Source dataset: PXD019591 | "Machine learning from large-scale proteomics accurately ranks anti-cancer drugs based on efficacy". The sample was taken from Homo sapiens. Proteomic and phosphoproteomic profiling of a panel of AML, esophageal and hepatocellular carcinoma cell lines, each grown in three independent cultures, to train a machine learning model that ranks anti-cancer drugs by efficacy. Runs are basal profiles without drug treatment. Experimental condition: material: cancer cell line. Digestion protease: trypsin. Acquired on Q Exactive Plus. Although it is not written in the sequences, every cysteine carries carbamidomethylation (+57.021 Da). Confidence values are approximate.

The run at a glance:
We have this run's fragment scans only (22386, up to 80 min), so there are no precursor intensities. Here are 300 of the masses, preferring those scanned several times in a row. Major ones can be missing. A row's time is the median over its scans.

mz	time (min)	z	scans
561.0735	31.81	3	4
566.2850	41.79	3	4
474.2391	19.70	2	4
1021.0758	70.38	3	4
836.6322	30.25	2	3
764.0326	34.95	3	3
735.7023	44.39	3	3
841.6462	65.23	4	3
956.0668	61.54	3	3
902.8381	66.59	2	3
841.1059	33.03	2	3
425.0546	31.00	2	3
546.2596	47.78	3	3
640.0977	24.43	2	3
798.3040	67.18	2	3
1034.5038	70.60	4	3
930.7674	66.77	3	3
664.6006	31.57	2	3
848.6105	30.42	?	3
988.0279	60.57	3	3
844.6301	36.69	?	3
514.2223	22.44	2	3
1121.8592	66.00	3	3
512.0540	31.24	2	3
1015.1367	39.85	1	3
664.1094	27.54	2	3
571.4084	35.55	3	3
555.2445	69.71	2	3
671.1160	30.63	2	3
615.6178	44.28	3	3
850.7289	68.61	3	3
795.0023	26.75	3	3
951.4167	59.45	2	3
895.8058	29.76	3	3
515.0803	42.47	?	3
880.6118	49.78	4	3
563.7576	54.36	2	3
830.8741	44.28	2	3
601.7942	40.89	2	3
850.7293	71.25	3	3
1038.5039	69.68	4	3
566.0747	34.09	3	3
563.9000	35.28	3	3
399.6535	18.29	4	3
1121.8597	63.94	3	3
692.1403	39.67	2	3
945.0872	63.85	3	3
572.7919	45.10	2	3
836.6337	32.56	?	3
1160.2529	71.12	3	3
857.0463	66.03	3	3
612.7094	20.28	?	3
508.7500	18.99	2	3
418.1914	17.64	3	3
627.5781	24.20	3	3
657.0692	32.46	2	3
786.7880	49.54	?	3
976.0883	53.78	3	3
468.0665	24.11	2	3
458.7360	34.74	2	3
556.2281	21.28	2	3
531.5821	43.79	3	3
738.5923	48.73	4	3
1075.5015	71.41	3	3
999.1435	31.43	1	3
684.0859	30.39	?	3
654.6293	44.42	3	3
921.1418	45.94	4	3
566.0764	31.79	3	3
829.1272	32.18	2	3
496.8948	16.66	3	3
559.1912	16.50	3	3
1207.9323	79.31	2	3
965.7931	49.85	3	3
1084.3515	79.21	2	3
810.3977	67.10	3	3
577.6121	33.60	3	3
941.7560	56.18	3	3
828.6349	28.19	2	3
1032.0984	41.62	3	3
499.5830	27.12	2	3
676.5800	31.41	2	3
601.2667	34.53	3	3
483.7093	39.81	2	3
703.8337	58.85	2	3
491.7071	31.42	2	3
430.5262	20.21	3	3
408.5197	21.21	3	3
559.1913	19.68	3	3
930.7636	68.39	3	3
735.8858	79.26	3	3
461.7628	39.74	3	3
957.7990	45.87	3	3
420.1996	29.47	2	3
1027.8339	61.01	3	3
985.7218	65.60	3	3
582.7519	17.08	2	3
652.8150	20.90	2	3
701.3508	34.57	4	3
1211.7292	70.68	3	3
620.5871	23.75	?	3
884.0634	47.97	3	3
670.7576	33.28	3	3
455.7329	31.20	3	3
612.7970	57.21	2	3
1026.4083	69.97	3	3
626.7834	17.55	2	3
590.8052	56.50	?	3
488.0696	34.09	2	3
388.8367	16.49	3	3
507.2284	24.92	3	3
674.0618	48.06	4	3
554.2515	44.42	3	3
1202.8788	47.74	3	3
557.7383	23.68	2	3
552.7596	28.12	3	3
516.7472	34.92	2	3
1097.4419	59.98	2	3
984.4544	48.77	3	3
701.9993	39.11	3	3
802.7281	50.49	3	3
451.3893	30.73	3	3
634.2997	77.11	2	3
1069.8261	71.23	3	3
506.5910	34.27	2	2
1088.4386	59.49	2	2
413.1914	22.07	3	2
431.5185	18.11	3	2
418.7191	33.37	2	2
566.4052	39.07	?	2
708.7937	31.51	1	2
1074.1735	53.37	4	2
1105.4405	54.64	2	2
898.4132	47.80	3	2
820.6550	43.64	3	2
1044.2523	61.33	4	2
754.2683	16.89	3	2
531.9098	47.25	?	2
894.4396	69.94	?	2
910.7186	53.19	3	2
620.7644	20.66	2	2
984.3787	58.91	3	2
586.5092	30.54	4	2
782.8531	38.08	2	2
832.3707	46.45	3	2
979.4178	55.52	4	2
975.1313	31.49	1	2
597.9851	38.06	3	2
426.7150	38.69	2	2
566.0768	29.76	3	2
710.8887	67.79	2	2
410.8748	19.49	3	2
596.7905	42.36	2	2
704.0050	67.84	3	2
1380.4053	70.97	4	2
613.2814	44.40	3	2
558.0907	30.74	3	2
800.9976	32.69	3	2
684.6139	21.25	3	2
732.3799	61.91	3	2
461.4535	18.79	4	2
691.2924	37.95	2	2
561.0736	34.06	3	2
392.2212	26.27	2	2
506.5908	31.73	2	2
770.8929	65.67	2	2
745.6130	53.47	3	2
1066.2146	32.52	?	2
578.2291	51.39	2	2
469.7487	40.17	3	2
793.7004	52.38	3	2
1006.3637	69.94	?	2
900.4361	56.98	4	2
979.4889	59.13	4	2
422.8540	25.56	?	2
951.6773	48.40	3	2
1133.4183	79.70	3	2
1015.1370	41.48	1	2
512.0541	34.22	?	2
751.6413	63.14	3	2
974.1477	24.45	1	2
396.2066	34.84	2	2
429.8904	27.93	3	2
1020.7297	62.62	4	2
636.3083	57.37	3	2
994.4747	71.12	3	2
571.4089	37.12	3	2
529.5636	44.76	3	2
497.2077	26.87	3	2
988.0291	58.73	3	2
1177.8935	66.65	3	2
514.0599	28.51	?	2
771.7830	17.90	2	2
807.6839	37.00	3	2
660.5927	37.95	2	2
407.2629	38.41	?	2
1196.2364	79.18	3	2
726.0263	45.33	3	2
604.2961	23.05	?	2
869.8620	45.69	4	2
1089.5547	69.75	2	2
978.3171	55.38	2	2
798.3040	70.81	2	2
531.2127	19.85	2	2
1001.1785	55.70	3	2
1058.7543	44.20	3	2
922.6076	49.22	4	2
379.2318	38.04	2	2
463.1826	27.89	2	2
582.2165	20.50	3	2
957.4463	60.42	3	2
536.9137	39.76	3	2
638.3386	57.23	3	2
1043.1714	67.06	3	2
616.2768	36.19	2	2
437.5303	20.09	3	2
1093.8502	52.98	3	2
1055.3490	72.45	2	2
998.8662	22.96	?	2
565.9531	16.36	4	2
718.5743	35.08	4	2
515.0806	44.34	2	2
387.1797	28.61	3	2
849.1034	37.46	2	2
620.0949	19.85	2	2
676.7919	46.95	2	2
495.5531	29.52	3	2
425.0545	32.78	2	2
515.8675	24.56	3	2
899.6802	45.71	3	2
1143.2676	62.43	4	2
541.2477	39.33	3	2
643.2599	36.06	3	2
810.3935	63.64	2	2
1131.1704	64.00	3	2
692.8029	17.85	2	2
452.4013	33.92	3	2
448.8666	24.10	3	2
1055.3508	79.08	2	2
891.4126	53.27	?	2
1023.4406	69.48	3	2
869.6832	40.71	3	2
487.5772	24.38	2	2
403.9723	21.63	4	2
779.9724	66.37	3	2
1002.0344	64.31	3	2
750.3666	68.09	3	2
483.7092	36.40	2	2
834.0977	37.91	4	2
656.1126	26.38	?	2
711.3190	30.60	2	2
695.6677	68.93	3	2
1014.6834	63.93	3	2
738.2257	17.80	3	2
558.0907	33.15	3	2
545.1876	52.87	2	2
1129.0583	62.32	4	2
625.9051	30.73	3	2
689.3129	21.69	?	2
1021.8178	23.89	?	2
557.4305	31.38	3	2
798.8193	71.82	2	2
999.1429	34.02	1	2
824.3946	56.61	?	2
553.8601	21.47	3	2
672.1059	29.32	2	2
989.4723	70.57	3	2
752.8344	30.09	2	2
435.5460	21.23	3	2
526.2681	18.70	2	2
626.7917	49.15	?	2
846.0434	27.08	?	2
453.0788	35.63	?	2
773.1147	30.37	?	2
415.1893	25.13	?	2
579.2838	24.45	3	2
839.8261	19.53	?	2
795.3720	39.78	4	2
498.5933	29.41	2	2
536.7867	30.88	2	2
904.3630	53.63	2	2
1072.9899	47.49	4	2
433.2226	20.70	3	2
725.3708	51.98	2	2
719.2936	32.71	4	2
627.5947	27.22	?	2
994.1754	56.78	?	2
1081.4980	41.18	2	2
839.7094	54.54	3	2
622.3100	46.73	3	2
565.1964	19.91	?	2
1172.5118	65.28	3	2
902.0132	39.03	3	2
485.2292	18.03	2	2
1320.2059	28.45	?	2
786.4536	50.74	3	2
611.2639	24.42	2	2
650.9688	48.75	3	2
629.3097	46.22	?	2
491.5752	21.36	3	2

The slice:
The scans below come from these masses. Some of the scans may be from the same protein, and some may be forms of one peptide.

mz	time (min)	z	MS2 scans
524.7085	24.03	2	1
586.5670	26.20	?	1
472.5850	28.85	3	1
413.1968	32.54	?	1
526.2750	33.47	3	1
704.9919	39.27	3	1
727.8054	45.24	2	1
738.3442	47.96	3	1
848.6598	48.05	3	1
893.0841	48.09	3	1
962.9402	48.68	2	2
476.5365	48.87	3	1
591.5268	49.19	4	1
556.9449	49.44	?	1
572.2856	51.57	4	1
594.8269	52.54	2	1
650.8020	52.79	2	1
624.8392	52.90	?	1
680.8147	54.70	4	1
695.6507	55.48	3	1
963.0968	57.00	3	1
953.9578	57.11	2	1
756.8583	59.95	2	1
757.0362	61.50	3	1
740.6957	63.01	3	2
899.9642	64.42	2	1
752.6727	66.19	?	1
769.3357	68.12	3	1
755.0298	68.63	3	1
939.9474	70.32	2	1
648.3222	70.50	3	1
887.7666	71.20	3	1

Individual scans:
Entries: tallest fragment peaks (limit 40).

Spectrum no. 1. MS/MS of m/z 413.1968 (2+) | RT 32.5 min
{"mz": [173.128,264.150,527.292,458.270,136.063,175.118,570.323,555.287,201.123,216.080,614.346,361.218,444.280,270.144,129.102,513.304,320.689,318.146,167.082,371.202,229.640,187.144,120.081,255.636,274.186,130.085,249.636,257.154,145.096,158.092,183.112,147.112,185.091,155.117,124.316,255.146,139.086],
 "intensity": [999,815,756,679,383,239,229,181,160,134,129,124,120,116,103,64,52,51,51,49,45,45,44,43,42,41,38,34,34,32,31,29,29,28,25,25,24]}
Fragment ions: 175.118 [y1], 274.186 [y2], 361.218 [y3], 458.270 [y4], 229.640 [y4++], 201.123 [b2], 158.092 [y1-NH3], 527.292 [y5-H3PO4], 264.150 [y5-H3PO4++], 320.689 [y6-H3PO4++], 183.112 [b2-H2O], 270.144 [b3-H3PO4], 173.128 [a2], 167.082 [internal PS-H2O], 185.091 [internal PS]
Possible sequences:
1. SLS[+79.9663]PSVR (prob. 0.99)
From: Rho guanine nucleotide exchange factor 17 (ARHGEF17, Q96PE2)

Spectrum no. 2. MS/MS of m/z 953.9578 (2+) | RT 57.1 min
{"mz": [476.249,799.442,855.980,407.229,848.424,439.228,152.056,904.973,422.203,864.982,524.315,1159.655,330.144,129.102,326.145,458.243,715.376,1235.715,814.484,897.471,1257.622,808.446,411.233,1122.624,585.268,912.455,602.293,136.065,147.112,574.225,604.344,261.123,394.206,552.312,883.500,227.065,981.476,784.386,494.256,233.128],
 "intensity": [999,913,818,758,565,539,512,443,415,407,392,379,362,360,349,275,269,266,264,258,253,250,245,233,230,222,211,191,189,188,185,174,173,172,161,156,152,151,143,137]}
Fragment ions: 147.112 [y1], 407.229 [y3], 574.225 [y4], 912.455 [y7], 439.228 [b5], 552.312 [b6], 715.376 [b7], 129.102 [y1-H2O], 476.249 [y4-H3PO4], 604.344 [y5-H3PO4], 814.484 [y7-H3PO4], 981.476 [y8-H3PO4], 1257.622 [y10-H3PO4], 848.424 [y15-H3PO4++], 422.203 [b5-NH3], 1235.715 [b12-H3PO4], 411.233 [a5], 524.315 [a6], 904.973 [parent-H3PO4++], 233.128 [internal PY-CO], 261.123 [internal PY], 326.145 [internal PGGN], 602.293 [internal PGGNIY]
Possible sequences:
1. IPGGNIYIS[+79.9663]PLKS[+79.9663]PYK (prob. 0.99)
From: Retinoblastoma-associated protein (RB1, P06400)

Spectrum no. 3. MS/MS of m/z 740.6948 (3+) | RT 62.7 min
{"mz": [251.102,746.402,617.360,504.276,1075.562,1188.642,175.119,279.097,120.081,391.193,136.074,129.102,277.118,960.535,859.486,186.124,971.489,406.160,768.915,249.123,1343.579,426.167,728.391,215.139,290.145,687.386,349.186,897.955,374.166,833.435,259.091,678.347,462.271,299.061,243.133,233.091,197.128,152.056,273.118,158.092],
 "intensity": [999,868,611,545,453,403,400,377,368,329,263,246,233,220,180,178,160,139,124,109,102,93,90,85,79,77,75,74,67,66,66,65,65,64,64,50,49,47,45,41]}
Fragment ions: 175.119 [y1], 290.145 [y2], 391.193 [y3], 504.276 [y4], 617.360 [y5], 746.402 [y6], 859.486 [y7], 960.535 [y8], 1075.562 [y9], 1188.642 [y10], 687.386 [y12++], 768.915 [y13++], 833.435 [y14++], 897.955 [y15++], 971.489 [y16++], 279.097 [b2], 426.167 [b3], 158.092 [y1-NH3], 273.118 [y2-NH3], 374.166 [y3-NH3], 728.391 [y6-H2O], 1343.579 [b11-H2O], 251.102 [a2], 186.124 [internal GK], 197.128 [internal TI-H2O], 215.139 [internal TI], 243.133 [internal IE], 249.123 [internal FE-CO], 259.091 [internal EE], 277.118 [internal FE], 349.186 [internal YGK], 406.160 [internal FEE], 462.271 [internal YGKI], 120.081 [imm. F], 136.074 [imm. Y]
Possible sequences:
1. DYFEEYGKIDTIEIITDR (prob. 0.99)
From: Heterogeneous nuclear ribonucleoproteins A2/B1 (HNRNPA2B1, P22626)

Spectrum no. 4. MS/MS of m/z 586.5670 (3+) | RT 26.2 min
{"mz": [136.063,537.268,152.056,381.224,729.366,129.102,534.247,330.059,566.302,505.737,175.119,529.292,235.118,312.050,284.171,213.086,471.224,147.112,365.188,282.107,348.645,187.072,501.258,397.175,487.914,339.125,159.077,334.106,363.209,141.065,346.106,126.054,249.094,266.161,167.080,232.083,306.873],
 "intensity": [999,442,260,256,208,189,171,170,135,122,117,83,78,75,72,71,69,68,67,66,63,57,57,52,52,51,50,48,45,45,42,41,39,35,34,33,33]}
Fragment ions: 147.112 [y1], 284.171 [y2], 381.224 [y3], 566.302 [y5], 729.366 [y6], 365.188 [y6++], 471.224 [y8++], 187.072 [b2], 334.106 [b3], 129.102 [y1-H2O], 266.161 [y2-H2O], 505.737 [y9-H3PO4++], 534.247 [y10-H3PO4++], 159.077 [a2]
Possible sequences:
1. ADM[+15.9949]TASGS[+79.9663]PDYGQPHK (prob. 0.99)
From: Friend leukemia integration 1 transcription factor (FLI1, Q01543)

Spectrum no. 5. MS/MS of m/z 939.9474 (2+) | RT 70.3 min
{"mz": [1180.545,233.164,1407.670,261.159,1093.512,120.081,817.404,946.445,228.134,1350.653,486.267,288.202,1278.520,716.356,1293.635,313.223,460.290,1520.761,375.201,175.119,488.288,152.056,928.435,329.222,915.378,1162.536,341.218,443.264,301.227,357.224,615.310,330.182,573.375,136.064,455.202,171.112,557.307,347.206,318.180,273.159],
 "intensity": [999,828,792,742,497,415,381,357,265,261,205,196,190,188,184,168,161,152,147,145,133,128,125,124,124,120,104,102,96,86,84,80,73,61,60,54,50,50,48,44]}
Fragment ions: 175.119 [y1], 288.202 [y2], 455.202 [y3], 915.378 [y7], 1278.520 [y10], 261.159 [b2], 488.288 [b5], 357.224 [y3-H3PO4], 486.267 [y4-H3PO4], 615.310 [y5-H3PO4], 716.356 [y6-H3PO4], 817.404 [y7-H3PO4], 946.445 [y8-H3PO4], 1093.512 [y9-H3PO4], 1180.545 [y10-H3PO4], 1293.635 [y11-H3PO4], 1350.653 [y12-H3PO4], 1407.670 [y13-H3PO4], 1520.761 [y14-H3PO4], 233.164 [a2], 460.290 [a5], 171.112 [internal IG], 228.134 [internal IGG], 318.180 [internal FIG], 341.218 [internal IGGL], 375.201 [internal FIGG], 120.081 [imm. F]
Possible sequences:
1. LFIGGLSFETTEES[+79.9663]LR (prob. 0.99)
From: Heterogeneous nuclear ribonucleoproteins A2/B1 (HNRNPA2B1, P22626)

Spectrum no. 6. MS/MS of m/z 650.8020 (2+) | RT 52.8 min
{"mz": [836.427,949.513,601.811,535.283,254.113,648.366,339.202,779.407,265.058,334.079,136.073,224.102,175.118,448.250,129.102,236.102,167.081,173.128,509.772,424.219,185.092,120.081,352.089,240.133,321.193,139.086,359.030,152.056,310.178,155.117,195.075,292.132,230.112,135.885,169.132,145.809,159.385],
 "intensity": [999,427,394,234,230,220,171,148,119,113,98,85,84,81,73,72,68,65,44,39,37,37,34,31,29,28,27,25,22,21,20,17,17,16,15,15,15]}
Fragment ions: 175.118 [y1], 448.250 [y4], 535.283 [y5], 648.366 [y6], 779.407 [y7], 836.427 [y8], 949.513 [y9], 265.058 [b2], 352.089 [b3], 509.772 [y10-H2O++], 167.081 [b2-H3PO4], 254.113 [b3-H3PO4], 334.079 [b3-H2O], 424.219 [b5-H3PO4], 601.811 [parent-H3PO4++], 185.092 [internal PS]
Possible sequences:
1. S[+79.9663]PSLGMLSTATR (prob. 0.90)
2. SPS[+79.9663]LGMLSTATR (prob. 0.10)
Same sequence; the site is what is uncertain.
From: Genetic suppressor element 1 (GSE1, Q14687)

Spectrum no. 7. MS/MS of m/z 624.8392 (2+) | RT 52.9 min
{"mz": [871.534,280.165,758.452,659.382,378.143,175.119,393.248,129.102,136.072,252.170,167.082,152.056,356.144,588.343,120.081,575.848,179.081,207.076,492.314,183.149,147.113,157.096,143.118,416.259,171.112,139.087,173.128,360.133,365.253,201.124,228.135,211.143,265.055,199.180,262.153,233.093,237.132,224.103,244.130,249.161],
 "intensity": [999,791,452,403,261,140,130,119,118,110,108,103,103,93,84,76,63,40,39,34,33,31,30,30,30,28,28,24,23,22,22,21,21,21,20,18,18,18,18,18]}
Fragment ions: 175.119 [y1], 416.259 [y4], 588.343 [y6], 659.382 [y7], 758.452 [y8], 871.534 [y9], 265.055 [b2], 378.143 [b3], 167.082 [b2-H3PO4], 280.165 [b3-H3PO4], 360.133 [b3-H2O], 393.248 [b4-H3PO4], 492.314 [b5-H3PO4], 575.848 [parent-H3PO4++], 143.118 [internal VA-CO], 171.112 [internal VA], 183.149 [internal PI-CO], 211.143 [internal PI], 244.130 [internal ATA]
Possible sequences:
1. S[+79.9663]PILVATAVAAR (prob. 0.99)
From: ATP-dependent RNA helicase DDX3X (DDX3X, O00571) (or a close relative)

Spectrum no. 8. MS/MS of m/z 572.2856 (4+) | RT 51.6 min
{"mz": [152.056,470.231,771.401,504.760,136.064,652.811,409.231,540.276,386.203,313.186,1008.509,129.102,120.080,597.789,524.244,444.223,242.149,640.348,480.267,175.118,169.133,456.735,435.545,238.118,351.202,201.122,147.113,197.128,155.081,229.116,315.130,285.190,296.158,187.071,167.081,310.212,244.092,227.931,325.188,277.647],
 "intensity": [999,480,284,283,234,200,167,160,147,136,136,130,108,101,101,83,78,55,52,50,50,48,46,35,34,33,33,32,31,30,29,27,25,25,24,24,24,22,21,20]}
Fragment ions: 175.118 [y1], 409.231 [y3], 480.267 [y4], 771.401 [y7], 386.203 [y7++], 313.186 [b3], 444.223 [b4], 640.348 [b6], 1008.509 [y10-H3PO4], 504.760 [y10-H3PO4++], 540.276 [y11-H3PO4++], 597.789 [y12-H3PO4++], 296.158 [b3-NH3], 285.190 [a3], 310.212 [internal PVI], 315.130 [internal QDA]
Possible sequences:
1. QALMPVILQDAPS[+79.9663]APGHAPHR (prob. 0.98)
From: Serine/threonine-protein kinase D2 (PRKD2, Q9BZL6)

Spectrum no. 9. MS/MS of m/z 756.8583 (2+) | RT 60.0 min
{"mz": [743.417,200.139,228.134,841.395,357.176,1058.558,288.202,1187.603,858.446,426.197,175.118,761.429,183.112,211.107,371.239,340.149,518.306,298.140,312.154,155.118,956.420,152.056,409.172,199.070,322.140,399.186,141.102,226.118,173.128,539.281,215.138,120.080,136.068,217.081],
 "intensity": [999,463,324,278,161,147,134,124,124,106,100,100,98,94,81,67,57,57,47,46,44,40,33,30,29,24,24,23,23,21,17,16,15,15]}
Fragment ions: 175.118 [y1], 288.202 [y2], 841.395 [y6], 956.420 [y7], 228.134 [b2], 357.176 [b3], 371.239 [y3-H3PO4], 518.306 [y4-H3PO4], 743.417 [y6-H3PO4], 858.446 [y7-H3PO4], 1058.558 [y9-H3PO4], 1187.603 [y10-H3PO4], 211.107 [b2-NH3], 340.149 [b3-NH3], 426.197 [b4-H2O], 539.281 [b5-H2O], 200.139 [a2], 199.070 [internal ES-H2O], 217.081 [internal ES], 226.118 [internal PQ], 120.080 [imm. F]
Possible sequences:
1. NLESIDPQFT[+79.9663]IR (prob. 0.99)
From: Leucine-rich repeat and calponin homology domain-containing protein 1 (LRCH1, Q9Y2L9)

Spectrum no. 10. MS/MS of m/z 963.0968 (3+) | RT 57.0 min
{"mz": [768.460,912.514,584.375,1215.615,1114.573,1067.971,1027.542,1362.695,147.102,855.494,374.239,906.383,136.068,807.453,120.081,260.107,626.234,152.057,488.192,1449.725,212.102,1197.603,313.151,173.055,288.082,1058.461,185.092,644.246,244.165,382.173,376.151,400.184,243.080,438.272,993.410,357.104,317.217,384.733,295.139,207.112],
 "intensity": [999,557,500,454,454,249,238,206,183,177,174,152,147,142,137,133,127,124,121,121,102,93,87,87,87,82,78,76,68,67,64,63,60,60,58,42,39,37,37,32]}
Fragment ions: 317.217 [y3], 374.239 [y4], 244.165 [y5++], 584.375 [y6], 768.460 [y8], 384.733 [y8++], 855.494 [y9], 912.514 [y10], 1027.542 [y11], 1114.573 [y12], 1215.615 [y13], 1362.695 [y14], 1449.725 [y15], 260.107 [b2], 488.192 [b4], 1197.603 [y13-H2O], 243.080 [b2-NH3], 644.246 [b6-H2O], 173.055 [internal DG], 185.092 [internal SP], 212.102 [internal PN], 295.139 [internal PNT-H2O], 313.151 [internal PNT], 400.184 [internal PNTS], 438.272 [internal PLGGI], 120.081 [imm. F]
Possible sequences:
1. MQNNSSPSIS[+79.9663]PNTSFTSDGSPSPLGGIK (prob. 0.50)
2. MQNNSS[+79.9663]PSISPNTSFTSDGSPSPLGGIK (prob. 0.35)
3. MQNNSSPS[+79.9663]ISPNTSFTSDGSPSPLGGIK (prob. 0.10)
4. MQNNS[+79.9663]SPSISPNTSFTSDGSPSPLGGIK (prob. 0.05)
Same sequence; the site is what is uncertain.
From: 5'-3' exoribonuclease 2 (XRN2, Q9H0D6)

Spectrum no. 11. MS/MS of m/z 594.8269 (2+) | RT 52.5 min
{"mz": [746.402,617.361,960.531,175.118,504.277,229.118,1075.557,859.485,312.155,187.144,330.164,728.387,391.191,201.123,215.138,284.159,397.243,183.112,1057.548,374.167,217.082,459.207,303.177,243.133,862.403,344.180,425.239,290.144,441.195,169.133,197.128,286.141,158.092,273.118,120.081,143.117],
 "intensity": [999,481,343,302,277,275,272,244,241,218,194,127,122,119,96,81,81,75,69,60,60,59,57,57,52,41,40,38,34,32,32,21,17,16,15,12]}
Compared with scan 3, the neutral mass is about 1031.42 Da lighter. The peaks in common include scan 3's y2, y3, y4, y5, y6, y7, y8 and y9.
Fragment ions: 175.118 [y1], 290.144 [y2], 391.191 [y3], 504.277 [y4], 617.361 [y5], 746.402 [y6], 859.485 [y7], 960.531 [y8], 1075.557 [y9], 229.118 [b2], 330.164 [b3], 158.092 [y1-NH3], 273.118 [y2-NH3], 374.167 [y3-NH3], 728.387 [y6-H2O], 1057.548 [y9-H2O], 312.155 [b3-H2O], 425.239 [b4-H2O], 201.123 [a2], 187.144 [internal TI-CO], 197.128 [internal TI-H2O], 215.138 [internal TI], 217.082 [internal DT], 243.133 [internal IE], 344.180 [internal TIE], 459.207 [internal DTIE]
Possible sequences:
1. IDTIEIITDR (prob. 0.99)
From: Heterogeneous nuclear ribonucleoproteins A2/B1 (HNRNPA2B1, P22626)

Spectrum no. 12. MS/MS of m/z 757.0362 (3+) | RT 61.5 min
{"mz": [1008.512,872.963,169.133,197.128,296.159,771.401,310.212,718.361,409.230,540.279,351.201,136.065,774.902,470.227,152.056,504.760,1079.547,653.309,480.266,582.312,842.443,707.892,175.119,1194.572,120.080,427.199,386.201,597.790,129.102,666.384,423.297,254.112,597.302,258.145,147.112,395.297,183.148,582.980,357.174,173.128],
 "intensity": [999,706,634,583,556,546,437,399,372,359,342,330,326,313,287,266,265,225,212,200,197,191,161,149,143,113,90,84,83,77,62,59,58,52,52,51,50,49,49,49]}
Relative to scan 8, this peptide measures about 17.03 Da lighter. Recurring here: scan 8's y1, y3, y4, y7 and y7++. Moved by the same mass: that scan's b3 to 296.159, b4 to 427.199.
Fragment ions: 175.119 [y1], 409.230 [y3], 480.266 [y4], 771.401 [y7], 386.201 [y7++], 842.443 [y8], 296.159 [b3], 427.199 [b4], 1008.512 [y10-H3PO4], 504.760 [y10-H3PO4++], 540.279 [y11-H3PO4++], 1194.572 [y12-H3PO4], 597.790 [y12-H3PO4++], 718.361 [y14-H3PO4++], 774.902 [y15-H3PO4++], 872.963 [y17-H3PO4++], 169.133 [internal PV-CO], 197.128 [internal PV], 310.212 [internal PVI], 357.174 [internal LQD], 423.297 [internal PVIL], 666.384 [internal PVILQD]
Possible sequences:
1. [-17.0265]-QALMPVILQDAPS[+79.9663]APGHAPHR (prob. 0.99)
From: Serine/threonine-protein kinase D2 (PRKD2, Q9BZL6)

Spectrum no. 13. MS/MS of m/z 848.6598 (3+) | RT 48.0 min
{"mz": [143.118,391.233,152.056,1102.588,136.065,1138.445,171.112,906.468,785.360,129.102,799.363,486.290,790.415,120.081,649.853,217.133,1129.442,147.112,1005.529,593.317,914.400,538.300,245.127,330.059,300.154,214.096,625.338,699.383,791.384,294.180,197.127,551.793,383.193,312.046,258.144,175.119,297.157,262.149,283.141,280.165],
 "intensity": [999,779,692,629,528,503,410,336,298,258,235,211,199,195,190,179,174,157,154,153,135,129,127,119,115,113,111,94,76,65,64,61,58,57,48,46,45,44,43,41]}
Fragment ions: 147.112 [y1], 294.180 [y2], 391.233 [y3], 538.300 [y4], 625.338 [y5], 785.360 [y6], 914.400 [y7], 171.112 [b2], 258.144 [b3], 129.102 [y1-H2O], 1138.445 [y20-H3PO4++], 297.157 [b4-H2O], 1129.442 [b11-H3PO4], 143.118 [a2], 217.133 [internal FP-CO], 245.127 [internal FP], 120.081 [imm. F]
Possible sequences:
1. AVSGYQS[+79.9663]HDDSSDNSECSFPFK (prob. 0.25)
2. AVSGYQSHDDSSDNS[+79.9663]ECSFPFK (prob. 0.25)
3. AVSGYQSHDDS[+79.9663]SDNSECSFPFK (prob. 0.20)
4. AVSGYQSHDDSS[+79.9663]DNSECSFPFK (prob. 0.20)
Same sequence; the site is what is uncertain.
From: Zinc finger MYM-type protein 2 (ZMYM2, Q9UBW7)

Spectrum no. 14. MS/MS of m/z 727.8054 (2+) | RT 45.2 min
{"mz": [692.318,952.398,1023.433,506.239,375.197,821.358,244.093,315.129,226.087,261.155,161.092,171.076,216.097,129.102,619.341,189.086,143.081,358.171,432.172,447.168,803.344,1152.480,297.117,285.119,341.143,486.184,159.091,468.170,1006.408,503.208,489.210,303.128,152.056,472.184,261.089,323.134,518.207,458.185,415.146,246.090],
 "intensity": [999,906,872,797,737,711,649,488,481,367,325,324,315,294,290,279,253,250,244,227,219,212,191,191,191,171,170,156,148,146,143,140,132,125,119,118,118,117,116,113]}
Fragment ions: 261.155 [y2], 375.197 [y3], 506.239 [y4], 692.318 [y5], 821.358 [y6], 952.398 [y7], 1023.433 [y8], 1152.480 [y9], 189.086 [b2], 303.128 [b3], 432.172 [b4], 503.208 [b5], 129.102 [y1-H2O], 358.171 [y3-NH3], 489.210 [y4-NH3], 803.344 [y6-H2O], 1006.408 [y8-NH3], 171.076 [b2-H2O], 285.119 [b3-H2O], 415.146 [b4-NH3], 486.184 [b5-NH3], 161.092 [a2], 216.097 [internal TN], 244.093 [internal NE], 246.090 [internal MN], 261.089 [internal ME], 297.117 [internal NEA-H2O], 315.129 [internal NEA], 447.168 [internal MEW], 518.207 [internal AMEW], 159.091 [imm. W]
Possible sequences:
1. STNEAMEWMNNK (prob. 0.99)
From: Heat shock 70 kDa protein 4 (HSPA4, P34932)

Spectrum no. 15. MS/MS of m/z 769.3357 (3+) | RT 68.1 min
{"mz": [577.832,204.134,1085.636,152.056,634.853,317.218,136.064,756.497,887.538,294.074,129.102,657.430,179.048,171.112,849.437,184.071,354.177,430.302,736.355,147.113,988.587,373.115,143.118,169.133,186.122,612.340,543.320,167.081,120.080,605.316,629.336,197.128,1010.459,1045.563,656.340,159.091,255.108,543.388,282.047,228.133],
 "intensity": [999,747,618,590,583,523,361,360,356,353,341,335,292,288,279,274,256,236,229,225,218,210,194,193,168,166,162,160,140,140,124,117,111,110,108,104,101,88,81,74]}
Fragment ions: 147.113 [y1], 605.316 [y5], 736.355 [y6], 849.437 [y7], 1045.563 [y9], 373.115 [b3], 129.102 [y1-H2O]
Possible sequences:
1. [-17.0265]-QM[+15.9949]NMS[+79.9663]PPPGNAGPVIMSIEEK (prob. 0.75)
2. [-17.0265]-QMNM[+15.9949]S[+79.9663]PPPGNAGPVIMSIEEK (prob. 0.10)
Same sequence; the site is what is uncertain.
From: Polyadenylate-binding protein 2 (PABPN1, Q86U42) (or a close relative)

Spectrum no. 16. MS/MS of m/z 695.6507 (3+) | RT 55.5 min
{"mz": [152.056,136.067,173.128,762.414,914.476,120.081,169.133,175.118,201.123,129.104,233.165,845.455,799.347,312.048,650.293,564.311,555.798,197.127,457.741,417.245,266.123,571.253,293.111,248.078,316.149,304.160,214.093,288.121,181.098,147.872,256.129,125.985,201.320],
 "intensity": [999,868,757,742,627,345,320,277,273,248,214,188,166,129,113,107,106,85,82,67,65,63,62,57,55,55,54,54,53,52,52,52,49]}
Fragment ions: 175.118 [y1], 304.160 [y2], 417.245 [y3], 564.311 [y4], 762.414 [y6], 650.293 [y10++], 201.123 [b2], 316.149 [b3], 845.455 [y7-H3PO4], 173.128 [a2], 169.133 [internal PV-CO], 197.127 [internal PV], 256.129 [internal GPT], 120.081 [imm. F]
Possible sequences:
1. TVDSQGPTPVCT[+79.9663]PTFLER (prob. 0.98)
From: MKI67 FHA domain-interacting nucleolar phosphoprotein (NIFK, Q9BYG3)

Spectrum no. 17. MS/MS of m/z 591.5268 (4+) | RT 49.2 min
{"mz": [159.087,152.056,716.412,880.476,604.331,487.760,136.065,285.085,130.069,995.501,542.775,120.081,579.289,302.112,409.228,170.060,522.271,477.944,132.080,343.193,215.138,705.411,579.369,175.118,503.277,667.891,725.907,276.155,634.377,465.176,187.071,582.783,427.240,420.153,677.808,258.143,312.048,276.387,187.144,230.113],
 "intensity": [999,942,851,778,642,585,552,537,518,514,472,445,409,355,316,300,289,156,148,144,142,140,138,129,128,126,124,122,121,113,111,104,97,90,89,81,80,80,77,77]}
Fragment ions: 175.118 [y1], 409.228 [y3], 634.377 [y5], 705.411 [y6], 487.760 [y9++], 677.808 [y12++], 187.071 [b2], 522.271 [y10-H3PO4++], 579.289 [y11-H3PO4++], 120.081 [imm. F]
Possible sequences:
1. DAFTTICTVVNS[+79.9663]PGDAPKPHR (prob. 0.90)
From: Retinoic acid-induced protein 1 (RAI1, Q7Z5J4)

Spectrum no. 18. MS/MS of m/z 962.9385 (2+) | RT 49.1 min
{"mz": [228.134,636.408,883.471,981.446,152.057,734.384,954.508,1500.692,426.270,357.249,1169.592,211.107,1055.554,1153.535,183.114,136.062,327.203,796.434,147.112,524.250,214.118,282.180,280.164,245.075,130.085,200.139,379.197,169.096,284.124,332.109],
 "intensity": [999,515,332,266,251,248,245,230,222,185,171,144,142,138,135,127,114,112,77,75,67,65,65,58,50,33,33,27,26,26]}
Fragment ions: 147.112 [y1], 357.249 [y3], 524.250 [y4], 734.384 [y6], 981.446 [y8], 1153.535 [y10], 228.134 [b2], 327.203 [b3], 130.085 [y1-NH3], 426.270 [y4-H3PO4], 636.408 [y6-H3PO4], 796.434 [y7-H3PO4], 883.471 [y8-H3PO4], 954.508 [y9-H3PO4], 1055.554 [y10-H3PO4], 1169.592 [y11-H3PO4], 1500.692 [y14-H3PO4], 211.107 [b2-NH3], 200.139 [a2], 214.118 [internal NV], 245.075 [internal DE], 332.109 [internal SDE]
Possible sequences:
1. LNVSDENTASCPLS[+79.9663]PIK (prob. 0.99)
From: Isoform 3 of Ligand-dependent nuclear receptor corepressor-like protein (LCORL, Q8N3X6-3)

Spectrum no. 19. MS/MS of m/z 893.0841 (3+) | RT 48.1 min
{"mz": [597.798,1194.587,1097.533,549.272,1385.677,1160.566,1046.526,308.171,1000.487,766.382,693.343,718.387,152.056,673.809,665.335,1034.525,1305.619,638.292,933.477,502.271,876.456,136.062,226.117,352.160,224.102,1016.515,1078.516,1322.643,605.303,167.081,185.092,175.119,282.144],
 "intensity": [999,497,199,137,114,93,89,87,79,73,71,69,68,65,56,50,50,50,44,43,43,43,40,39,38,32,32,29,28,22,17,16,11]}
Fragment ions: 175.119 [y1], 502.271 [y4], 665.335 [y5], 766.382 [y6], 1000.487 [y8], 1097.533 [y9], 549.272 [y9++], 1194.587 [y10], 597.798 [y10++], 1322.643 [y11], 308.171 [b3], 605.303 [b6], 718.387 [b7], 876.456 [b9], 933.477 [b10], 1034.525 [b11], 1305.619 [y11-NH3], 1016.515 [b11-H2O], 1160.566 [b13-H3PO4], 1385.677 [b15-H3PO4], 693.343 [b15-H3PO4++], 167.081 [internal PS-H2O], 185.092 [internal PS], 226.117 [internal PQ], 282.144 [internal PPS]
Possible sequences:
1. LGHPEALSAGTGS[+79.9663]PQPPSFTYAQQR (prob. 0.95)
From: Zyxin (ZYX, Q15942)

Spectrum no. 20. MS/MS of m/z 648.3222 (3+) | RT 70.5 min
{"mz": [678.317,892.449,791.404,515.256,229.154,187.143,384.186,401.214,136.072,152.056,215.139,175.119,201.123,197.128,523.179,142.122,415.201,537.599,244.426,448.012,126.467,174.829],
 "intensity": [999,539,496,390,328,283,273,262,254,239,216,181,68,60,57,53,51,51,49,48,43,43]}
Fragment ions: 175.119 [y1], 401.214 [y3], 515.256 [y4], 678.317 [y5], 791.404 [y6], 892.449 [y7], 215.139 [b2], 384.186 [y3-NH3], 197.128 [b2-H2O], 187.143 [a2], 201.123 [internal IS]
Possible sequences:
1. ITISS[+79.9663]LQDLTLYNPER (prob. 0.50)
2. ITIS[+79.9663]SLQDLTLYNPER (prob. 0.40)
Same sequence; the site is what is uncertain.
From: Insulin-like growth factor 2 mRNA-binding protein 1 (IGF2BP1, Q9NZI8)

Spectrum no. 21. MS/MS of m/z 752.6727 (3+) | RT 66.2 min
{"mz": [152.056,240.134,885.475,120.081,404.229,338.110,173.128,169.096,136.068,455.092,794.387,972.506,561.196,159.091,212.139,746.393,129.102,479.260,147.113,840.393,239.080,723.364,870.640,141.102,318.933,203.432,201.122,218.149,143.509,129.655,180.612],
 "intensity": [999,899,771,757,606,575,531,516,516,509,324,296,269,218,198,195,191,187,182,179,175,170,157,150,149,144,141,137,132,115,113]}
Fragment ions: 147.113 [y1], 218.149 [y2], 404.229 [y3], 885.475 [y8], 972.506 [y9], 840.393 [y15++], 338.110 [b3], 129.102 [y1-H2O], 201.122 [y2-NH3], 169.096 [b2-H3PO4], 240.134 [b3-H3PO4], 479.260 [b6-H3PO4], 239.080 [a2], 561.196 [internal PTSCD], 120.081 [imm. F], 159.091 [imm. W]
Possible sequences:
1. S[+79.9663]VAPAAPTSCDFSPGDLVWAK (prob. 0.90)
From: DNA mismatch repair protein Msh6 (MSH6, P52701)

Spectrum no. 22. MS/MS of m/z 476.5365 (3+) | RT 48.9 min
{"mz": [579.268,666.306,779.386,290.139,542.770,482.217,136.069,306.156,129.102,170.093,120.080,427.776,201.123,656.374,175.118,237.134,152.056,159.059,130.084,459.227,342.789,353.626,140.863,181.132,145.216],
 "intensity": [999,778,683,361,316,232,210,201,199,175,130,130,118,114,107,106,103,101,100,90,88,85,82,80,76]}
Fragment ions: 175.118 [y1], 482.217 [y3], 579.268 [y4], 290.139 [y4++], 666.306 [y5], 779.386 [y6], 542.770 [y9-H3PO4++], 201.123 [internal LS], 237.134 [internal VH], 120.080 [imm. F]
Possible sequences:
1. NMS[+79.9663]VHLSPCFR (prob. 0.99)
From: Small ribosomal subunit protein uS17 (RPS11, P62280)

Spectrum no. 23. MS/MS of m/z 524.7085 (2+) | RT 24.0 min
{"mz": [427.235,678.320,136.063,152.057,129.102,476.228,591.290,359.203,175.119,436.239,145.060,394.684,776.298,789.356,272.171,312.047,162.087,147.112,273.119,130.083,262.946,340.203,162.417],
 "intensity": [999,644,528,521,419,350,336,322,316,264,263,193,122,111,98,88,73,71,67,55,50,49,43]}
Fragment ions: 175.119 [y1], 359.203 [y3], 776.298 [y6], 145.060 [b2], 273.119 [b3], 591.290 [y5-H3PO4], 678.320 [y6-H3PO4]
Possible sequences:
1. SGQSYS[+79.9663]PSR (prob. 0.95)
From: ATPase WRNIP1 (WRNIP1, Q96S55)

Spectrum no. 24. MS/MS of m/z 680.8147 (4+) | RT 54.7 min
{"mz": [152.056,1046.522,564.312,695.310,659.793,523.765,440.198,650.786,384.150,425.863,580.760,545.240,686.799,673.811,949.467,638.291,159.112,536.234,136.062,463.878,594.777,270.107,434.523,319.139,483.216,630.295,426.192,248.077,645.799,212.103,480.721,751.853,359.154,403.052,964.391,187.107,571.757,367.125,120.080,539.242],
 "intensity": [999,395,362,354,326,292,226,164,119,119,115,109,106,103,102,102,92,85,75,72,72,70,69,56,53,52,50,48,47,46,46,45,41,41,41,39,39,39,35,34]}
Fragment ions: none
Possible sequences: no peptide assigned

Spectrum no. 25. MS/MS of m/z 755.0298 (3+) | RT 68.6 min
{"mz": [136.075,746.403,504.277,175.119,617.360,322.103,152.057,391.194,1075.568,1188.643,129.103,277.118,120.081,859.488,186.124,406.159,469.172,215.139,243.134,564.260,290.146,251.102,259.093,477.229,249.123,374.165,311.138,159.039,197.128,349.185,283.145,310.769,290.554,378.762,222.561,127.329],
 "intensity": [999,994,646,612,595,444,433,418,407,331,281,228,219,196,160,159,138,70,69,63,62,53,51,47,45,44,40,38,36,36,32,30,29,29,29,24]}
Against scan 3, this peptide measures about 43.01 Da heavier. Shared peaks include that scan's y2, y3, y4, y5, y6, y7, y9 and y10. Shifted by that mass: that scan's b2 to 322.103, b3 to 469.172.
Fragment ions: 175.119 [y1], 290.146 [y2], 391.194 [y3], 504.277 [y4], 617.360 [y5], 746.403 [y6], 859.488 [y7], 1075.568 [y9], 1188.643 [y10], 159.039 [b1], 322.103 [b2], 469.172 [b3], 374.165 [y3-NH3], 186.124 [internal GK], 197.128 [internal TI-H2O], 215.139 [internal TI], 243.134 [internal IE], 249.123 [internal FE-CO], 259.093 [internal EE], 277.118 [internal FE], 283.145 [internal YF-CO], 311.138 [internal YF], 349.185 [internal YGK], 406.159 [internal FEE], 120.081 [imm. F], 136.075 [imm. Y]
Possible sequences:
1. [+43.0058]-DYFEEYGKIDTIEIITDR (prob. 0.90)
From: Heterogeneous nuclear ribonucleoproteins A2/B1 (HNRNPA2B1, P22626)

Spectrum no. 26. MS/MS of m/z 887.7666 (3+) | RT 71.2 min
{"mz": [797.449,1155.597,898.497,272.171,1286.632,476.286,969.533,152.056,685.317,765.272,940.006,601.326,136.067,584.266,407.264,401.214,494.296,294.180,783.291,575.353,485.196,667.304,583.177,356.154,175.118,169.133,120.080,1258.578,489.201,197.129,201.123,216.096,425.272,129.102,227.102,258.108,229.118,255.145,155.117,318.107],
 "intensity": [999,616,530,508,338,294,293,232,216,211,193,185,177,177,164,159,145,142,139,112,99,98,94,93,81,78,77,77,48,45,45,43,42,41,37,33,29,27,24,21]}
Fragment ions: 175.118 [y1], 272.171 [y2], 401.214 [y3], 601.326 [y5], 797.449 [y7], 898.497 [y8], 969.533 [y9], 1155.597 [y11], 1286.632 [y12], 940.006 [y18++], 216.096 [b2], 583.177 [b5], 783.291 [b7], 255.145 [y2-NH3], 356.154 [b4-H3PO4], 485.196 [b5-H3PO4], 584.266 [b6-H3PO4], 685.317 [b7-H3PO4], 765.272 [b7-H2O], 1258.578 [b12-H2O], 169.133 [internal PV-CO], 197.129 [internal PV], 201.123 [internal VT], 227.102 [internal EP], 229.118 [internal EV], 258.108 [internal GEA], 294.180 [internal PPV], 407.264 [internal PPVL], 494.296 [internal PPVLS]
Possible sequences:
1. TNS[+79.9663]AEVTPPVLSVMGEATPVSIEPR (prob. 0.95)
From: Mitotic deacetylase-associated SANT domain protein (MIDEAS, Q6PJG2)

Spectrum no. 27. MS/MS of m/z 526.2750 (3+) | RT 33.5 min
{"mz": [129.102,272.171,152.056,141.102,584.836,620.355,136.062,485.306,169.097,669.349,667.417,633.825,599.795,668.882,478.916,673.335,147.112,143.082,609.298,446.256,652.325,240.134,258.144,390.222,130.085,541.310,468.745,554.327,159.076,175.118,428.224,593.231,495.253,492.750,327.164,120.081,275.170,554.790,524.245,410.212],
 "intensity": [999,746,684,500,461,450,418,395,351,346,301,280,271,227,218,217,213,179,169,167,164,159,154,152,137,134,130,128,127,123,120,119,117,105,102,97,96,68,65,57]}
Fragment ions: 147.112 [y1], 275.170 [y2], 485.306 [y4], 554.790 [y9++], 633.825 [y11++], 669.349 [y12++], 478.916 [y13+++], 143.082 [b2], 240.134 [b3], 129.102 [y1-H2O], 130.085 [y1-NH3], 258.144 [y2-NH3], 554.327 [y5-H3PO4], 667.417 [y6-H3PO4], 584.836 [y11-H3PO4++], 620.355 [y12-H3PO4++], 668.882 [y13-H3PO4++], 327.164 [internal APAS]
Possible sequences:
1. AAPASASQKLS[+79.9663]PLQK (prob. 0.98)
From: Kinesin-like protein KIF22 (KIF22, Q14807)

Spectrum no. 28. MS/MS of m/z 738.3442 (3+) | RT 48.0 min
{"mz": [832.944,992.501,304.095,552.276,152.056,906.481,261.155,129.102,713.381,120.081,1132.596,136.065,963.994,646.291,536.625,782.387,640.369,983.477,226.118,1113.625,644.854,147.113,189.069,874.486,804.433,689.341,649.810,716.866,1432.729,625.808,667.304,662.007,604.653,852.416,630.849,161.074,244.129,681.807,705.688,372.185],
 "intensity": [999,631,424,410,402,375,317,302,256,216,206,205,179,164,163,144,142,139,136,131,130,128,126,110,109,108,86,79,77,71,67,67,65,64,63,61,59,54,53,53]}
Fragment ions: 147.113 [y1], 261.155 [y2], 552.276 [y4], 667.304 [y5], 1132.596 [y10], 644.854 [y11++], 713.381 [y12++], 189.069 [b2], 304.095 [b3], 129.102 [y1-H2O], 244.129 [y2-NH3], 372.185 [y3-NH3], 804.433 [y14-H3PO4++], 832.944 [y15-H3PO4++], 906.481 [y16-H3PO4++], 963.994 [y17-H3PO4++], 992.501 [y18-H3PO4++], 625.808 [b12-H3PO4++], 782.387 [b15-H3PO4++], 161.074 [a2], 705.688 [parent-H3PO4+++], 120.081 [imm. F]
Possible sequences:
1. MGDFGS[+79.9663]IHRPGIVVDYQNK (prob. 0.99)
From: DBIRD complex subunit ZNF326 (ZNF326, Q5BKZ1)

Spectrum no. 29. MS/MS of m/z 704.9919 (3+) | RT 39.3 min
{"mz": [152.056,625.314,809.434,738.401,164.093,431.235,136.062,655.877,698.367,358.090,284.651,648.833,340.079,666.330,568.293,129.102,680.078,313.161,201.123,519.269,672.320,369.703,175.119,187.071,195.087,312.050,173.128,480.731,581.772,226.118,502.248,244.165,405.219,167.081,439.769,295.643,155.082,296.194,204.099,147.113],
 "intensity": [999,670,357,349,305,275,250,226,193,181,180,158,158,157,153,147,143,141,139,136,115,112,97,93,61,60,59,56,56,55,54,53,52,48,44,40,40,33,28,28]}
Fragment ions: 175.119 [y1], 431.235 [y4], 568.293 [y5], 284.651 [y5++], 625.314 [y6], 313.161 [y6++], 738.401 [y7], 369.703 [y7++], 809.434 [y8], 405.219 [y8++], 519.269 [y10++], 201.123 [b2], 296.194 [b3-H2O], 173.128 [a2], 187.071 [internal EG], 195.087 [internal GH]
Possible sequences:
1. LSLEGHGNTS[+79.9663]PMALGHGQAR (prob. 0.75)
2. LSLEGHGNT[+79.9663]SPMALGHGQAR (prob. 0.15)
Same sequence; the site is what is uncertain.
From: Microtubule organization protein AKNA (AKNA, Q7Z591)

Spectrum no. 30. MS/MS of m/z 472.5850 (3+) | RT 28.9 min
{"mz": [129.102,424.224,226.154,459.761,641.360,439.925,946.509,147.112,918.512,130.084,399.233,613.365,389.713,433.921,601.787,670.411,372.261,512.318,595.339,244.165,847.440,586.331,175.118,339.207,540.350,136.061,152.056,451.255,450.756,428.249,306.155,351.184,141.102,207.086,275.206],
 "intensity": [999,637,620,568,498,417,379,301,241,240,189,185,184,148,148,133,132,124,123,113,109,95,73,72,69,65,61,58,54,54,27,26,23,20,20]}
Fragment ions: 147.112 [y1], 275.206 [y2], 372.261 [y3], 399.233 [b3], 512.318 [b4], 641.360 [b5], 389.713 [b6++], 129.102 [y1-H2O], 130.084 [y1-NH3], 540.350 [y5-H3PO4], 339.207 [y6-H3PO4++], 847.440 [b7-H3PO4], 424.224 [b7-H3PO4++], 946.509 [b8-H3PO4], 586.331 [b10-H3PO4++], 613.365 [a5], 439.925 [parent-H3PO4+++], 226.154 [internal PK]
Possible sequences:
1. RLEIEHS[+79.9663]VPKK (prob. 0.99)
From: Insulin-like growth factor 2 mRNA-binding protein 1 (IGF2BP1, Q9NZI8)

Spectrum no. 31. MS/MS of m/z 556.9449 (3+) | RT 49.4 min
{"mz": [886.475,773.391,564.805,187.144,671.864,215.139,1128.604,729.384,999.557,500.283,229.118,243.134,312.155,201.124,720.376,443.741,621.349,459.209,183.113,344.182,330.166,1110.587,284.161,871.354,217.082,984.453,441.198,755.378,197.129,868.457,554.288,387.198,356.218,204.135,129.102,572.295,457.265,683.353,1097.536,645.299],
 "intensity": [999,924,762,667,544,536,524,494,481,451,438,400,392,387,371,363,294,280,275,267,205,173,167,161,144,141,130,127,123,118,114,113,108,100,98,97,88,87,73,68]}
Against scan 11, the neutral mass is about 480.17 Da heavier. The peaks in common include that scan's b2 and b3. Shifted by that mass: that scan's y4 to 984.453 (y8 here), y5 to 1097.536 (y9 here).
Fragment ions: 204.135 [y2], 984.453 [y8], 1097.536 [y9], 229.118 [b2], 330.166 [b3], 572.295 [b5], 129.102 [y1-H2O], 773.391 [y7-H3PO4], 387.198 [y7-H3PO4++], 886.475 [y8-H3PO4], 443.741 [y8-H3PO4++], 999.557 [y9-H3PO4], 500.283 [y9-H3PO4++], 1128.604 [y10-H3PO4], 564.805 [y10-H3PO4++], 621.349 [y11-H3PO4++], 729.384 [y13-H3PO4++], 312.155 [b3-H2O], 554.288 [b5-H2O], 201.124 [a2], 187.144 [internal TI-CO], 197.129 [internal TI-H2O], 215.139 [internal TI], 217.082 [internal DT], 243.134 [internal IE], 344.182 [internal TIE], 356.218 [internal IEI], 457.265 [internal TIEI], 459.209 [internal DTIE]
Possible sequences:
1. IDTIEIITDRQS[+79.9663]GK (prob. 0.85)
2. IDTIEIIT[+79.9663]DRQSGK (prob. 0.10)
Same sequence; the site is what is uncertain.
From: Heterogeneous nuclear ribonucleoproteins A2/B1 (HNRNPA2B1, P22626)

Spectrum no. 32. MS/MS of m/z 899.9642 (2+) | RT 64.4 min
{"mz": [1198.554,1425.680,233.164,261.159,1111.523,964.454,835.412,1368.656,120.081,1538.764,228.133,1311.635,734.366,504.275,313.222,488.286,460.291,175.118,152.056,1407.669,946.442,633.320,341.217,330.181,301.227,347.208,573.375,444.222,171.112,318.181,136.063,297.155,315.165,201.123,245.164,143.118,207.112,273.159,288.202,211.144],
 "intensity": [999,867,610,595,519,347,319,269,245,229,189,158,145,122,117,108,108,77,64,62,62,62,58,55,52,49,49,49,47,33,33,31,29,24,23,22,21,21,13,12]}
Against scan 5, the neutral mass is about 79.97 Da lighter. The peaks in common include scan 5's b2, b5, y1 and y2. Shifted by that mass: scan 5's y7 to 835.412, y10 to 1198.554.
Fragment ions: 175.118 [y1], 288.202 [y2], 504.275 [y4], 633.320 [y5], 734.366 [y6], 835.412 [y7], 964.454 [y8], 1111.523 [y9], 1198.554 [y10], 1311.635 [y11], 1368.656 [y12], 1425.680 [y13], 1538.764 [y14], 261.159 [b2], 488.286 [b5], 946.442 [y8-H2O], 1407.669 [y13-H2O], 233.164 [a2], 460.291 [a5], 143.118 [internal IG-CO], 171.112 [internal IG], 201.123 [internal LS], 228.133 [internal IGG], 315.165 [internal GGLS], 318.181 [internal FIG], 341.217 [internal IGGL], 120.081 [imm. F]
Possible sequences:
1. LFIGGLSFETTEESLR (prob. 0.99)
From: Heterogeneous nuclear ribonucleoproteins A2/B1 (HNRNPA2B1, P22626)

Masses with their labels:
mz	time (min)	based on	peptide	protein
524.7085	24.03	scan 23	SGQSYS[+79.9663]PSR	WRNIP1
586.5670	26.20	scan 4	ADM[+15.9949]TASGS[+79.9663]PDYGQPHK	FLI1
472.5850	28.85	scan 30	RLEIEHS[+79.9663]VPKK	IGF2BP1
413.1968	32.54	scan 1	SLS[+79.9663]PSVR	ARHGEF17
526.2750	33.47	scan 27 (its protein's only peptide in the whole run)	AAPASASQKLS[+79.9663]PLQK	KIF22 (rests on one peptide)
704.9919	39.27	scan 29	LSLEGHGNTS[+79.9663]PMALGHGQAR (site uncertain)	AKNA
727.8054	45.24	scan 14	STNEAMEWMNNK	HSPA4
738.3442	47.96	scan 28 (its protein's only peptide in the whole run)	MGDFGS[+79.9663]IHRPGIVVDYQNK	ZNF326 (rests on one peptide)
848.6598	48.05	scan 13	AVSGYQS[+79.9663]HDDSSDNSECSFPFK (site uncertain)	ZMYM2
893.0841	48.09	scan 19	LGHPEALSAGTGS[+79.9663]PQPPSFTYAQQR	ZYX
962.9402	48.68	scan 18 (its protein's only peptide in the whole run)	LNVSDENTASCPLS[+79.9663]PIK	LCORL (rests on one peptide)
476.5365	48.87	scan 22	NMS[+79.9663]VHLSPCFR	RPS11
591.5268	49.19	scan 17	DAFTTICTVVNS[+79.9663]PGDAPKPHR	RAI1
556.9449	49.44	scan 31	IDTIEIITDRQS[+79.9663]GK (site uncertain)	HNRNPA2B1
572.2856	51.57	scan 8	QALMPVILQDAPS[+79.9663]APGHAPHR	PRKD2
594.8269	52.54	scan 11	IDTIEIITDR	HNRNPA2B1
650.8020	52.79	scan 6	S[+79.9663]PSLGMLSTATR (site uncertain)	GSE1
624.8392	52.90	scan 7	S[+79.9663]PILVATAVAAR	DDX3X (or a close relative)
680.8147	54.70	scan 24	unknown	-
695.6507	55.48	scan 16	TVDSQGPTPVCT[+79.9663]PTFLER	NIFK
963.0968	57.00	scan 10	MQNNSSPSIS[+79.9663]PNTSFTSDGSPSPLGGIK (site uncertain)	XRN2
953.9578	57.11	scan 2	IPGGNIYIS[+79.9663]PLKS[+79.9663]PYK	RB1
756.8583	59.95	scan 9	NLESIDPQFT[+79.9663]IR	LRCH1
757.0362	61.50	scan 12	[-17.0265]-QALMPVILQDAPS[+79.9663]APGHAPHR	PRKD2
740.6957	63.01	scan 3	DYFEEYGKIDTIEIITDR	HNRNPA2B1
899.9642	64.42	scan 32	LFIGGLSFETTEESLR	HNRNPA2B1
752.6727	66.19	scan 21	S[+79.9663]VAPAAPTSCDFSPGDLVWAK	MSH6
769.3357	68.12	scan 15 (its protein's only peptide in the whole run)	[-17.0265]-QM[+15.9949]NMS[+79.9663]PPPGNAGPVIMSIEEK (site uncertain)	PABPN1 (or a close relative) (rests on one peptide)
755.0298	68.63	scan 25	[+43.0058]-DYFEEYGKIDTIEIITDR	HNRNPA2B1
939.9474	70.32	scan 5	LFIGGLSFETTEES[+79.9663]LR	HNRNPA2B1
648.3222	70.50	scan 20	ITISS[+79.9663]LQDLTLYNPER (site uncertain)	IGF2BP1
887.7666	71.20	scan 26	TNS[+79.9663]AEVTPPVLSVMGEATPVSIEPR	MIDEAS

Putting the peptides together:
- Scans 3, 5, 11, 25, 31 and 32: 4 peptides of Heterogeneous nuclear ribonucleoproteins A2/B1 (HNRNPA2B1, P22626). These scans cover residues 23-38 and 130-151 of its 353 residues.
- Scans 20 and 30: 2 peptides of Insulin-like growth factor 2 mRNA-binding protein 1 (IGF2BP1, Q9NZI8). These scans cover residues 67-77 and 310-325 of its 577 residues.